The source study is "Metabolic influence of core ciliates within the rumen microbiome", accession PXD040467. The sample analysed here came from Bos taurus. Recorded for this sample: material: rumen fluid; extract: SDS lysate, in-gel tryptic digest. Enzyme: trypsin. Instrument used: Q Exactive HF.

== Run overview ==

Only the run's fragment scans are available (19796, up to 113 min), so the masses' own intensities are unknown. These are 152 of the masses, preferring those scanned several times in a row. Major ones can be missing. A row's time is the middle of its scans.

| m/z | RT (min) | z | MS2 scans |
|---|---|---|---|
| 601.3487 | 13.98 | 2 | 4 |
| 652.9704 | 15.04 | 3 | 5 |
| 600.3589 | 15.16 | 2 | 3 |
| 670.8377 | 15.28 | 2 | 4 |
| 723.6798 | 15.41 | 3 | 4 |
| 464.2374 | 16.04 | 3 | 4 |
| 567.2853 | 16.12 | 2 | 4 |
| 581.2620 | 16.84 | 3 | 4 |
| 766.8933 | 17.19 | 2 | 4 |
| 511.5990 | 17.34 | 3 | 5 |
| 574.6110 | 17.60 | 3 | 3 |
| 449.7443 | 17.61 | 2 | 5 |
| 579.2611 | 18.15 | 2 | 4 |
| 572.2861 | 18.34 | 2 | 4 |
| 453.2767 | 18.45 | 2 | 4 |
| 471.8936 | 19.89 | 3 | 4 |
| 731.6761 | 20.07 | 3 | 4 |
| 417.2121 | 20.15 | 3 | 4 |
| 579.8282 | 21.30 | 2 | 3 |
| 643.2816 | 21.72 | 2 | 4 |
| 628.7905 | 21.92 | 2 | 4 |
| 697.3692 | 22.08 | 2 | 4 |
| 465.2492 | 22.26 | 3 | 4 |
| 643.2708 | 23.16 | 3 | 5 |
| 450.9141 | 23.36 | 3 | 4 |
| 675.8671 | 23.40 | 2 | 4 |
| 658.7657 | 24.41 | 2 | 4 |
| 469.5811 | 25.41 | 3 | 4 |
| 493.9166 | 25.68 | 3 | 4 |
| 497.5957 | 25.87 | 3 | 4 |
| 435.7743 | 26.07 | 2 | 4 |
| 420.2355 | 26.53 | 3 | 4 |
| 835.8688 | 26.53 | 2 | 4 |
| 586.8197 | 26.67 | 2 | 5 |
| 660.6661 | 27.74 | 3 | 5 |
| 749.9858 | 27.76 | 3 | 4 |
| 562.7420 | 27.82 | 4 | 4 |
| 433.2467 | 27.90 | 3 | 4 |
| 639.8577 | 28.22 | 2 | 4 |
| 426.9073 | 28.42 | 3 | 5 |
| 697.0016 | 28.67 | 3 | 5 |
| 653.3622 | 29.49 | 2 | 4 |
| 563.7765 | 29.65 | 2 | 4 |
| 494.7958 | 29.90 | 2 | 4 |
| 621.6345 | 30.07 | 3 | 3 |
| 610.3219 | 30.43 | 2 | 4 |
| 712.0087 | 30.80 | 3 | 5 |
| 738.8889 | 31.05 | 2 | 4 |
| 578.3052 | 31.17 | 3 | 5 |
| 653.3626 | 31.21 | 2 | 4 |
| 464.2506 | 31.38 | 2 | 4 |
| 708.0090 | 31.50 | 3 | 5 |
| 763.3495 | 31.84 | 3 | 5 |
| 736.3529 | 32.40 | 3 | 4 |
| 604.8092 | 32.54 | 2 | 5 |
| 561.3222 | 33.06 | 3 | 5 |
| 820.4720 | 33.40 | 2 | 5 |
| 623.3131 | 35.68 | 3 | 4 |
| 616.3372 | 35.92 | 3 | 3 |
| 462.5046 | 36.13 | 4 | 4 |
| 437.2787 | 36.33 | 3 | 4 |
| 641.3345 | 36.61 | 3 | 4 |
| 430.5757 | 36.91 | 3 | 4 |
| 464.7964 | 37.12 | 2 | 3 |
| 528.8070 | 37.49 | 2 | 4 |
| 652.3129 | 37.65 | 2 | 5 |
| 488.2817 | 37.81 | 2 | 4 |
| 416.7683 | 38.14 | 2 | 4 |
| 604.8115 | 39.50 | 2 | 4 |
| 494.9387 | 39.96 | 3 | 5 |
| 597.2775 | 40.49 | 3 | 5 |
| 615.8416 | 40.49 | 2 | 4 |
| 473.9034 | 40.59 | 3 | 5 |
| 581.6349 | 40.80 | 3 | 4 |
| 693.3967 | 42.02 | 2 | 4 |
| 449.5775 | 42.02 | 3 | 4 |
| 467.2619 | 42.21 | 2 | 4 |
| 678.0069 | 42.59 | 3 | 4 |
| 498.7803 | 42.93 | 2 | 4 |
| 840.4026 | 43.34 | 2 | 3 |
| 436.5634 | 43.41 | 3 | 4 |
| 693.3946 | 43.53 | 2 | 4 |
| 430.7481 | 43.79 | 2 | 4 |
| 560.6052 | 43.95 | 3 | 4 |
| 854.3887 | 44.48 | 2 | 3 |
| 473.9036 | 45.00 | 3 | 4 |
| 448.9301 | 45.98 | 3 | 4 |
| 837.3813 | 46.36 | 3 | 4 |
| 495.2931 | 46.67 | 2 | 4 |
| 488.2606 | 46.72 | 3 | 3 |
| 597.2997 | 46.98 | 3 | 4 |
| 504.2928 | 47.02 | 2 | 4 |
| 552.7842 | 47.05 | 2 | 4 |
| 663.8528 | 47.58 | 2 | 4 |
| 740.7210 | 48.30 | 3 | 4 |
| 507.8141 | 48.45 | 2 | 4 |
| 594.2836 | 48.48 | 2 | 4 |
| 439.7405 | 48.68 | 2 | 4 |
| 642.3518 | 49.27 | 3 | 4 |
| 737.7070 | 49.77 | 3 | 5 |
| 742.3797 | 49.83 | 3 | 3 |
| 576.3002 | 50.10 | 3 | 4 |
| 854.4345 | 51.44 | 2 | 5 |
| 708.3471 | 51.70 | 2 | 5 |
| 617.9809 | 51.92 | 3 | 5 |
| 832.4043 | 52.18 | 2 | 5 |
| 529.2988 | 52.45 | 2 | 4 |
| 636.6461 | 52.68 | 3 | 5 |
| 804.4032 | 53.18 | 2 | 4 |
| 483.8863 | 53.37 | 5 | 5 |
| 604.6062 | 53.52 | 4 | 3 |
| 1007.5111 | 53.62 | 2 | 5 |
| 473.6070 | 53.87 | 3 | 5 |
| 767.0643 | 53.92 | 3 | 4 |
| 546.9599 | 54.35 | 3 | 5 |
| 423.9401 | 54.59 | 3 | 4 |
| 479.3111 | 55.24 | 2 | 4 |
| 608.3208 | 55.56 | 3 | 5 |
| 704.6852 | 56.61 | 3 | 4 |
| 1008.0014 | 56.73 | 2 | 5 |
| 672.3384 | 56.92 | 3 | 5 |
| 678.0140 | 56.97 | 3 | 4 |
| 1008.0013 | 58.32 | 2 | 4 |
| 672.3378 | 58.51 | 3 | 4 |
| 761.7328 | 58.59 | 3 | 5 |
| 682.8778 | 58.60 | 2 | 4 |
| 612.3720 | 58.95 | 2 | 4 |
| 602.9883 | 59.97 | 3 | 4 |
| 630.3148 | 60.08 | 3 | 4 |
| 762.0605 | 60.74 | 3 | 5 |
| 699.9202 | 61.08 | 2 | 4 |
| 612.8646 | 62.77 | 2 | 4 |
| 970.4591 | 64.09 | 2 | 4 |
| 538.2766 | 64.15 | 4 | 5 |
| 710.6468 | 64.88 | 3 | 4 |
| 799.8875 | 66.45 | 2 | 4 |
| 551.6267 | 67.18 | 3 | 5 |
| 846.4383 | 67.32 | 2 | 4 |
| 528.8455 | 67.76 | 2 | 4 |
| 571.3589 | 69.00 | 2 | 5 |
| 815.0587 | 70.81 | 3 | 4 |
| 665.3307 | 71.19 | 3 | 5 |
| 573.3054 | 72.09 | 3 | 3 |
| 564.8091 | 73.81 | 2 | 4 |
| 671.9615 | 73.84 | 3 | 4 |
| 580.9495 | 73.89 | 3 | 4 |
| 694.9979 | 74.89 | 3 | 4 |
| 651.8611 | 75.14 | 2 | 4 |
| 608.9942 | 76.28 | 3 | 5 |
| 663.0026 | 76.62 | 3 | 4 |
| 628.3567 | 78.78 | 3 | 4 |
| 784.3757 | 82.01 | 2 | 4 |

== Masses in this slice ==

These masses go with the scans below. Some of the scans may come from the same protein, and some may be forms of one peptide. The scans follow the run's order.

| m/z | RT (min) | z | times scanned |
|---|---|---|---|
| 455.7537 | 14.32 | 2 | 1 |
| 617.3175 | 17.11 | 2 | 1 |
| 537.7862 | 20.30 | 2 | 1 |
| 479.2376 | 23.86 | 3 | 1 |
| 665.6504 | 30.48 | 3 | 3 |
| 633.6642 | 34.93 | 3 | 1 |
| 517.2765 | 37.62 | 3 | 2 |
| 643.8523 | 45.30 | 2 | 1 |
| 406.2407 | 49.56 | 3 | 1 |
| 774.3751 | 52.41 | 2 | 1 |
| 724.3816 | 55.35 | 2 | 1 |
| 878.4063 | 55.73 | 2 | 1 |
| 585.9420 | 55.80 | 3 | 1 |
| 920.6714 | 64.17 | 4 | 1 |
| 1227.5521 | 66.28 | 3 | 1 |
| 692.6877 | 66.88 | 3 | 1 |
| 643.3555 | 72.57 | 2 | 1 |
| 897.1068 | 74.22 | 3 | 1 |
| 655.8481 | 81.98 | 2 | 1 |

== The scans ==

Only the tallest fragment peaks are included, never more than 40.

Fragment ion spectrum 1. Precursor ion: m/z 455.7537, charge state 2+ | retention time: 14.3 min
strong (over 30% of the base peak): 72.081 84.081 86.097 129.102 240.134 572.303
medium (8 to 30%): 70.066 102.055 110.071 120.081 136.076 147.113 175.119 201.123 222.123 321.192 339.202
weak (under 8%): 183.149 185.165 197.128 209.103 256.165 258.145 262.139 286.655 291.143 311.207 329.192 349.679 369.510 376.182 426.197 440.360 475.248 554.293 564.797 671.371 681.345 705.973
Leading candidate: [-17.0265]-QKVPVNDK
Conf.: confident, 99%
Fragment ions: 70.066 (imm P), 72.081 (imm V), 84.081 (imm K-NH3), 129.102 (y1-H2O), 147.113 (y1), 222.123 (b2-H2O), 240.134 (b2), 262.139 (y2), 286.655 (y5++), 311.207 (a3), 321.192 (b3-H2O), 339.202 (b3), 376.182 (y3), 426.197 (int. PVND), 475.248 (y4), 554.293 (y5-H2O), 572.303 (y5), 671.371 (y6)

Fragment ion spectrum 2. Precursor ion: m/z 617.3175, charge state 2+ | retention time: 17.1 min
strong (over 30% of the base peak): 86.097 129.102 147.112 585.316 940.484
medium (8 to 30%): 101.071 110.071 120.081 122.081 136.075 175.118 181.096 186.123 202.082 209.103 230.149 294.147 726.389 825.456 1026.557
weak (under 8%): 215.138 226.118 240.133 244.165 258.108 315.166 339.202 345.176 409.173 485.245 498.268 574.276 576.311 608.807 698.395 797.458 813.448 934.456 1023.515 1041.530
Leading candidate: NVRDQLVDM[+15.9949]K
Conf.: likely, 80%
Fragment ions: 86.097 (imm L/I), 101.071 (imm Q), 129.102 (y1-H2O), 147.112 (y1), 186.123 (a2), 230.149 (y2-CH4SO), 294.147 (y2), 345.176 (y3-CH4SO), 409.173 (y3), 485.245 (b4), 585.316 (prec-CH4SO++), 608.807 (prec-NH3++), 698.395 (a6), 726.389 (b6), 797.458 (a7), 825.456 (b7), 940.484 (b8), 1023.515 (b9-CH4SO)

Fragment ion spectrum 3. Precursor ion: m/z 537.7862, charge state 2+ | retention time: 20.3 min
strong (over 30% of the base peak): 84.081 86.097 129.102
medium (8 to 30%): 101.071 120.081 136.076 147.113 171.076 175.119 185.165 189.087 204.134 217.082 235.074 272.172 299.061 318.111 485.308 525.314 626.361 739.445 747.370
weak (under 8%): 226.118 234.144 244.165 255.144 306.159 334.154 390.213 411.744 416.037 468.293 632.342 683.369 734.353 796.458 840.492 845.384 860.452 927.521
Leading candidate: M[+15.9949]STITGPVPR
Conf.: confident, 99%
Fragment ions: 86.097 (imm L/I), 171.076 (b2-CH4SO), 175.119 (y1), 189.087 (int. ST), 235.074 (b2), 255.144 (y2-NH3), 272.172 (y2), 318.111 (b3-H2O), 411.744 (y8-H2O++), 468.293 (y4), 525.314 (y5), 626.361 (y6), 739.445 (y7), 840.492 (y8), 927.521 (y9)

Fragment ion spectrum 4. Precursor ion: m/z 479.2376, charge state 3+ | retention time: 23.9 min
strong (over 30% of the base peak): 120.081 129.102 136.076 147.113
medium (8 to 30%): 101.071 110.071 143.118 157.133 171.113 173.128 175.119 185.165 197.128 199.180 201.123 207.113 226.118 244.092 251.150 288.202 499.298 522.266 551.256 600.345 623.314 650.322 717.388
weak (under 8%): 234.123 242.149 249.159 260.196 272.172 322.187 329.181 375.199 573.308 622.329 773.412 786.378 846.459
Leading candidate: LHAGN[+0.9840]GVYTFNNK
Conf.: probable, 95%
Fragment ions: 110.071 (imm H), 120.081 (imm F), 129.102 (y1-H2O), 136.076 (imm Y), 147.113 (y1), 244.092 (int. AGN[+0.9840]), 251.150 (b2), 322.187 (b3), 375.199 (y3), 522.266 (y4), 551.256 (b6), 622.329 (a7), 623.314 (y5), 650.322 (b7), 786.378 (y6)

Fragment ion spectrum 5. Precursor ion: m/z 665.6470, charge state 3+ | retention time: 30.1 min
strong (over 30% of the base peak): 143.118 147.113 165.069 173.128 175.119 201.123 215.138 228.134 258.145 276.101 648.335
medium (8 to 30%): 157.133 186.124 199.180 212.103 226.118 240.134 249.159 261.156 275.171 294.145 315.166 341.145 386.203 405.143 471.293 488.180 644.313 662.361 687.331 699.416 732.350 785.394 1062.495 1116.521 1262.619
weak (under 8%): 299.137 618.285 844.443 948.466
Leading candidate: M[+15.9949]QETVQSINYHPFEQK
Conf.: confident, 99%
Fragment ions: 147.113 (y1), 212.103 (b2-CH4SO), 258.145 (y2-NH3), 275.171 (y2), 276.101 (b2), 315.166 (int. VQS), 341.145 (b3-CH4SO), 386.203 (y3-H2O), 405.143 (b3), 488.180 (b4-H2O), 644.313 (prec-CH4SO+++), 648.335 (y5), 687.331 (y11-NH3++), 785.394 (y6), 1062.495 (y8), 1262.619 (y10)

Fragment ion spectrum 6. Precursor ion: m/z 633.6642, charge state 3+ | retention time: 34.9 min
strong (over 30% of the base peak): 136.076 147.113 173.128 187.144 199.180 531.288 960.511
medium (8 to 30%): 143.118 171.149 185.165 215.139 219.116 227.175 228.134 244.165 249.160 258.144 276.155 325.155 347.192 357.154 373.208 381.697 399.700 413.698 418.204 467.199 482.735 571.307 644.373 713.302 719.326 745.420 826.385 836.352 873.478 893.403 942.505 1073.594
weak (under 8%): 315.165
Leading candidate: M[+15.9949]VSQHNLISGATLINER
Conf.: confident, 98%
Fragment ions: 219.116 (a2), 258.144 (int. ISG), 315.165 (int. VSQ), 357.154 (b6++), 413.698 (b7++), 418.204 (y3), 467.199 (int. SQHN), 531.288 (y4), 644.373 (y5), 713.302 (b6), 745.420 (y6), 826.385 (b7), 873.478 (y8), 942.505 (y9-H2O), 960.511 (y9), 1073.594 (y10)

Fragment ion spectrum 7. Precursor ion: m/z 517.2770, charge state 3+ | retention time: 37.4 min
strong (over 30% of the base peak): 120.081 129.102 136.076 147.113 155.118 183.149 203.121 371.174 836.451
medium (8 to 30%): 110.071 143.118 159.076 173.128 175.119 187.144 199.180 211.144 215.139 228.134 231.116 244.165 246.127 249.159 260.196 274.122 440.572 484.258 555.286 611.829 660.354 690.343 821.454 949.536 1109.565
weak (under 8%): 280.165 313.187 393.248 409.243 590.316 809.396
Leading candidate: VMPIC[+57.0215]LPSKDYVK
Conf.: confident, 99%
Fragment ions: 129.102 (y1-H2O), 136.076 (imm Y), 147.113 (y1), 203.121 (a2), 231.116 (b2), 313.187 (int. PSK), 371.174 (int. PIC[+57.0215]), 409.243 (y3), 440.572 (y11+++), 484.258 (int. PIC[+57.0215]L), 555.286 (y9++), 611.829 (y10++), 660.354 (y11++), 690.343 (int. PSKDYV), 836.451 (y7), 949.536 (y8), 1109.565 (y9)

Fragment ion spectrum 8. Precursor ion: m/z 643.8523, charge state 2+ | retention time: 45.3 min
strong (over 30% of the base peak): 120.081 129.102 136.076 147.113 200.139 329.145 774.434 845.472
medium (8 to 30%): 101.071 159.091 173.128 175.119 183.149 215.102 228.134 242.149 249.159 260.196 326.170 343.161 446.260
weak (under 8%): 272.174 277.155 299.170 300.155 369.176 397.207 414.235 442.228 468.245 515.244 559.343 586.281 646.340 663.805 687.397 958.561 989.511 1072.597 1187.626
Leading candidate: DLNVDGIIADIK via the M+1 peak
Conf.: probable, 85%
Fragment ions: 129.102 (y1-H2O), 147.113 (y1), 260.196 (y2), 343.161 (b3), 414.235 (a4), 442.228 (b4), 446.260 (y4), 559.343 (y5)

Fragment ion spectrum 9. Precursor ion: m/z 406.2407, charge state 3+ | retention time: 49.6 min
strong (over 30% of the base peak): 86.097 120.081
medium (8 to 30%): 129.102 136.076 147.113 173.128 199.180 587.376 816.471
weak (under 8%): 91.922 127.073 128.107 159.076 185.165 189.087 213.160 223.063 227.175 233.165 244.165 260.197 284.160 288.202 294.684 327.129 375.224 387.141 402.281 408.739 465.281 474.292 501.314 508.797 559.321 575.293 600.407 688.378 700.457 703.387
Leading candidate: VTSILDWVRK
Conf.: confident, 99%
Fragment ions: 86.097 (imm L/I), 129.102 (y1-H2O), 147.113 (y1), 173.128 (a2), 189.087 (int. TS), 199.180 (int. IL-CO), 227.175 (int. IL), 294.684 (y4++), 402.281 (y3), 408.739 (y6++), 465.281 (y7++), 508.797 (y8++), 559.321 (y9++), 703.387 (y5), 816.471 (y6)

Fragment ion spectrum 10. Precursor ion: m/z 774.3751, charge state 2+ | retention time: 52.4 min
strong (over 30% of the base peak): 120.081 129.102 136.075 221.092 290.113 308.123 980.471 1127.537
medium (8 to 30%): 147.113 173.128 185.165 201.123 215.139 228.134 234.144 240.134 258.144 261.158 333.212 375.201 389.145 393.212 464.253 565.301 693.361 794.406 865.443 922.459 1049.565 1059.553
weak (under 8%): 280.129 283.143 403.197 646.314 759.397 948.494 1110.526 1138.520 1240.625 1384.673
Leading candidate: no confident match

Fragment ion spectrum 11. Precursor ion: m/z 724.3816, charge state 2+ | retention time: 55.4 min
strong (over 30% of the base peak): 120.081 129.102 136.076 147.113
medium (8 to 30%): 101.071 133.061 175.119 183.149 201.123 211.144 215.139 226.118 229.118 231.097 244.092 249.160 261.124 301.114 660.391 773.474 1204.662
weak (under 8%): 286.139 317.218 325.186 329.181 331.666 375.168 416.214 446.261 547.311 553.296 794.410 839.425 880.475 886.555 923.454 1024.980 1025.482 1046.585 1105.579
Leading candidate: DQGTC[+57.0215]LLLTEVAK
Conf.: probable, 90%
Fragment ions: 101.071 (imm Q), 129.102 (y1-H2O), 147.113 (y1), 201.123 (y2-NH3), 244.092 (b2), 301.114 (b3), 317.218 (y3), 375.168 (int. TC[+57.0215]L), 446.261 (y4), 547.311 (y5), 660.391 (y6), 773.474 (y7), 886.555 (y8), 1046.585 (y9), 1204.662 (y11)

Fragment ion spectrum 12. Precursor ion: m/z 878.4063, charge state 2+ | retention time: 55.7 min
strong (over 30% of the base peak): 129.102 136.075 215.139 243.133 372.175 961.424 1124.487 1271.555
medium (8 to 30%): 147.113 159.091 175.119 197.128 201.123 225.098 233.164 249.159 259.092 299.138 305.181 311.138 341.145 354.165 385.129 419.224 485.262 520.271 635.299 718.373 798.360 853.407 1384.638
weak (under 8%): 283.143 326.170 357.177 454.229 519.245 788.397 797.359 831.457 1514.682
Leading candidate: IEEIFYYYDTNTGK
Conf.: confident, 99%
Fragment ions: 129.102 (y1-H2O), 136.075 (imm Y), 147.113 (y1), 215.139 (a2), 243.133 (b2), 259.092 (int. EE), 283.143 (int. FY-CO), 305.181 (y3), 311.138 (int. FY), 354.165 (b3-H2O), 372.175 (b3), 419.224 (y4), 485.262 (b4), 519.245 (int. EEIF), 520.271 (y5), 635.299 (y6), 798.360 (y7), 961.424 (y8), 1124.487 (y9), 1271.555 (y10), 1384.638 (y11)

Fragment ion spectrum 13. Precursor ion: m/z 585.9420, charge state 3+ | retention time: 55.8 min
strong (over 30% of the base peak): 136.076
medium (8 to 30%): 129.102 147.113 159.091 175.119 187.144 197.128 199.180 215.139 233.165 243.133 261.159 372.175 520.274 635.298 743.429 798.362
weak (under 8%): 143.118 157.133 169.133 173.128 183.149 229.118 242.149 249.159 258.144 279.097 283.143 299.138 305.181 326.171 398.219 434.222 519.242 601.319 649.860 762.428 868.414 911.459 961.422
Same neutral mass as scan 12, in a different charge state and at about the same time. Recurring here: scan 12's b2, b3, y1, y3, y5, y6, y7 and y8.
Leading candidate: IEEIFYYYDTNTGK
Conf.: confident, 99%
Fragment ions: 129.102 (y1-H2O), 136.076 (imm Y), 147.113 (y1), 215.139 (a2), 233.165 (int. IF-CO), 243.133 (b2), 261.159 (int. IF), 279.097 (int. YD), 305.181 (y3), 372.175 (b3), 519.242 (int. EEIF), 520.274 (y5), 635.298 (y6), 798.362 (y7), 961.422 (y8)

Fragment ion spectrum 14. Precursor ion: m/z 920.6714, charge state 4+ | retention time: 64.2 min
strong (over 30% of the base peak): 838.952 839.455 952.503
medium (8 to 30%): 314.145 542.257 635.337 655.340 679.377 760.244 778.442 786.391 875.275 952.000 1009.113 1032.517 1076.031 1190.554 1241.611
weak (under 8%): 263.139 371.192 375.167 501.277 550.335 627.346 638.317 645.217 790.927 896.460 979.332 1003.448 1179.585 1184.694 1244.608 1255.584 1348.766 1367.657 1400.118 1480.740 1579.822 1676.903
Leading candidate: DIGQQLPEC[+57.0215]EEDDSC[+57.0215]PEPPKIENGYVEYLVR via the M+1 peak
Conf.: probable, 90%
Fragment ions: 314.145 (int. GQQ), 542.257 (b5), 550.335 (y4), 627.346 (a6), 638.317 (b6-NH3), 645.217 (int. PEC[+57.0215]EE), 655.340 (b6), 679.377 (y5), 760.244 (int. PEC[+57.0215]EED), 778.442 (y6), 838.952 (y14++), 839.455 (y14++ iso1), 952.000 (y16++), 952.503 (y16++ iso1), 1190.554 (y20++), 1241.611 (y10), 1676.903 (y14)

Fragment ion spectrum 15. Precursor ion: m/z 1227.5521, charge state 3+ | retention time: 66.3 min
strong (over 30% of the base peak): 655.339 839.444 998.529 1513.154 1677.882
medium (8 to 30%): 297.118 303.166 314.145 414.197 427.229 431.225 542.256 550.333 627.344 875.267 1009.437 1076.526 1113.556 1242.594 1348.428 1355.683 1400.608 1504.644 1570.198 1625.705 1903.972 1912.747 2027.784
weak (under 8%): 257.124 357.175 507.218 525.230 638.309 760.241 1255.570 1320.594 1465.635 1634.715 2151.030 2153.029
Leading candidate: DIGQQLPEC[+57.0215]EEDDSC[+57.0215]PEPPKIEN[+0.9840]GYVEYLVR via the M+1 peak
Conf.: probable, 90%
Fragment ions: 257.124 (int. QQ), 314.145 (int. GQQ), 414.197 (b4), 427.229 (int. IGQQ), 525.230 (b5-NH3), 542.256 (b5), 550.333 (y4), 627.344 (a6), 638.309 (b6-NH3), 655.339 (b6), 760.241 (int. PEC[+57.0215]EED), 839.444 (y14++), 998.529 (y8), 1113.556 (y9), 1242.594 (y10), 1255.570 (y21++), 1355.683 (y11), 1504.644 (y25-NH3++), 1513.154 (y25++), 1677.882 (y14), 1903.972 (y16), 2151.030 (y18)

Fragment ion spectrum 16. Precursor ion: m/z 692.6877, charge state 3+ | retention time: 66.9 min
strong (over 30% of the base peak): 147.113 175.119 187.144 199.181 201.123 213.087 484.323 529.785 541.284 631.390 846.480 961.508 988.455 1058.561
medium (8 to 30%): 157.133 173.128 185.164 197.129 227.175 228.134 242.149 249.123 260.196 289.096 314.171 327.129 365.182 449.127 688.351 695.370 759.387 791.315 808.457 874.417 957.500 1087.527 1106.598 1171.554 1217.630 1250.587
Leading candidate: GVC[+57.0215]QC[+57.0215]SVILPDNTFPVLR via the M+1 peak
Conf.: probable, 90%
Fragment ions: 175.119 (y1), 327.129 (int. PDN), 449.127 (int. C[+57.0215]QC[+57.0215]), 484.323 (y4), 529.785 (y9++), 631.390 (y5), 791.315 (b7), 846.480 (y7), 961.508 (y8), 1058.561 (y9)

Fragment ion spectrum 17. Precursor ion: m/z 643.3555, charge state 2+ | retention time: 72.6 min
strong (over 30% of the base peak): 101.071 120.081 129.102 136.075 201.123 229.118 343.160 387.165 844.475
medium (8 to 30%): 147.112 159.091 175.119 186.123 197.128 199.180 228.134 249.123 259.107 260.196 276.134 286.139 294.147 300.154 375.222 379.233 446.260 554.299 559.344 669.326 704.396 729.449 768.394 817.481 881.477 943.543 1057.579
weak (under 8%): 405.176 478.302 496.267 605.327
Leading candidate: DLNVDGIIADIK
Conf.: confident, 99%
Fragment ions: 129.102 (y1-H2O), 147.112 (y1), 201.123 (a2), 229.118 (b2), 260.196 (y2), 286.139 (int. DGI), 300.154 (int. IAD), 343.160 (b3), 375.222 (y3), 446.260 (y4), 559.344 (y5), 729.449 (y7), 844.475 (y8), 943.543 (y9), 1057.579 (y10)

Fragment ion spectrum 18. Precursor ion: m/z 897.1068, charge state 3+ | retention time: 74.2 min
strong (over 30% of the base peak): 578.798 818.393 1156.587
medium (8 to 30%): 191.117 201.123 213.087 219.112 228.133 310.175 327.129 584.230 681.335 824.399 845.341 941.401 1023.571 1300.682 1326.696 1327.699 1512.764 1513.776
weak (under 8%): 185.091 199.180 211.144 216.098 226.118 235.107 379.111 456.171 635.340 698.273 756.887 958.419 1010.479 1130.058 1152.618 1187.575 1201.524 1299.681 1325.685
Leading candidate: FAPDNEQNFLWGLPLQHGWQYK via the M+1 peak
Conf.: possible, 55%
Other candidates: FAPDN[+0.9840]EQNFLWGLPLQHGWQYK - unlikely, 15%; FAPDNEQN[+0.9840]FLWGLPLQHGWQYK - unlikely, 15%
The 1 Da shift has two readings: isotope or deamidation.
Fragment ions (top candidate): 185.091 (int. PD-CO), 191.117 (a2), 211.144 (int. LP), 213.087 (int. PD), 219.112 (b2), 310.175 (y2), 327.129 (int. PDN), 456.171 (int. PDNE), 578.798 (y9++), 584.230 (int. PDNEQ), 635.340 (y10++), 681.335 (y5), 698.273 (int. PDNEQN), 756.887 (y12++), 818.393 (y6), 1156.587 (y9), 1326.696 (y11), 1327.699 (y11 iso1), 1512.764 (y12), 1513.776 (y12 iso1)

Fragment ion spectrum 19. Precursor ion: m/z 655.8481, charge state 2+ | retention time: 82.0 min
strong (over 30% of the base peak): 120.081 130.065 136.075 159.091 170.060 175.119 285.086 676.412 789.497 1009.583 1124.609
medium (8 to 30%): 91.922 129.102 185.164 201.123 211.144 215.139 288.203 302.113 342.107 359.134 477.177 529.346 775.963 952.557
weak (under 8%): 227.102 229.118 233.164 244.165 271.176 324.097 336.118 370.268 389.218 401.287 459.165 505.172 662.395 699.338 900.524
Leading candidate: WDGYLFQLLR
Conf.: confident, 99%
Fragment ions: 120.081 (imm F), 136.075 (imm Y), 159.091 (imm W), 175.119 (y1), 271.176 (y2-NH3), 288.203 (y2), 302.113 (b2), 336.118 (int. DGY), 359.134 (b3), 389.218 (int. LFQ), 401.287 (y3), 529.346 (y4), 676.412 (y5), 789.497 (y6), 952.557 (y7), 1009.583 (y8), 1124.609 (y9)

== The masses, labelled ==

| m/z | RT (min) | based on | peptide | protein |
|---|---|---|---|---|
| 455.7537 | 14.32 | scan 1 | [-17.0265]-QKVPVNDK | HP |
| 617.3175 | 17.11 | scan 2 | NVRDQLVDM[+15.9949]K (uncertain) | FGA, if the peptide is right |
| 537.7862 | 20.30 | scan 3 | M[+15.9949]STITGPVPR | FGA |
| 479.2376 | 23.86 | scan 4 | LHAGN[+0.9840]GVYTFNNK | HP |
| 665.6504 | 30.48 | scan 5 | M[+15.9949]QETVQSINYHPFEQK | OLFM4 |
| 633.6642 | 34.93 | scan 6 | M[+15.9949]VSQHNLISGATLINER | HP |
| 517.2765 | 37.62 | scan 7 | VMPIC[+57.0215]LPSKDYVK | HP |
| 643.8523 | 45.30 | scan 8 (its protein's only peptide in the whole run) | DLNVDGIIADIK via the M+1 peak | KRT84 (or a close relative) (rests on one peptide) |
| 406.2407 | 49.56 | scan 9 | VTSILDWVRK | HP |
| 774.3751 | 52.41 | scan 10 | unknown | - |
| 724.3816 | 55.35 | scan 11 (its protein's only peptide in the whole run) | DQGTC[+57.0215]LLLTEVAK | Allergen Bos d 2 (Q28133) (rests on one peptide) |
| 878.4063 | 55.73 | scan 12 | IEEIFYYYDTNTGK | OLFM4 |
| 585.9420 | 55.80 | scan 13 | IEEIFYYYDTNTGK | OLFM4 |
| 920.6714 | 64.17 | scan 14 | DIGQQLPEC[+57.0215]EEDDSC[+57.0215]PEPPKIENGYVEYLVR via the M+1 peak | HP |
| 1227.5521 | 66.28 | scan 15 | DIGQQLPEC[+57.0215]EEDDSC[+57.0215]PEPPKIEN[+0.9840]GYVEYLVR via the M+1 peak | HP |
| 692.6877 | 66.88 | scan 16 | GVC[+57.0215]QC[+57.0215]SVILPDNTFPVLR via the M+1 peak | OLFM4 |
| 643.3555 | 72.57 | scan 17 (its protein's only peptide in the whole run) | DLNVDGIIADIK | KRT84 (or a close relative) (rests on one peptide) |
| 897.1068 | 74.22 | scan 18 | FAPDNEQNFLWGLPLQHGWQYK via the M+1 peak (uncertain) | C9H6orf58 |
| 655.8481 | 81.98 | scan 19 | WDGYLFQLLR | BTHRG |

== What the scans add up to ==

- Scans 1, 4, 6, 7, 9, 14 and 15: 6 peptides of Haptoglobin (HP, Q2TBU0). These scans cover residues 55-67, 73-103, 174-190, 249-269 and 387-396 of its 401 residues.
- Scans 5, 12, 13 and 16: 3 peptides of Olfactomedin 4 (OLFM4, F1MVJ8). These scans cover residues 114-131, 480-493 and 504-519 of its 540 residues.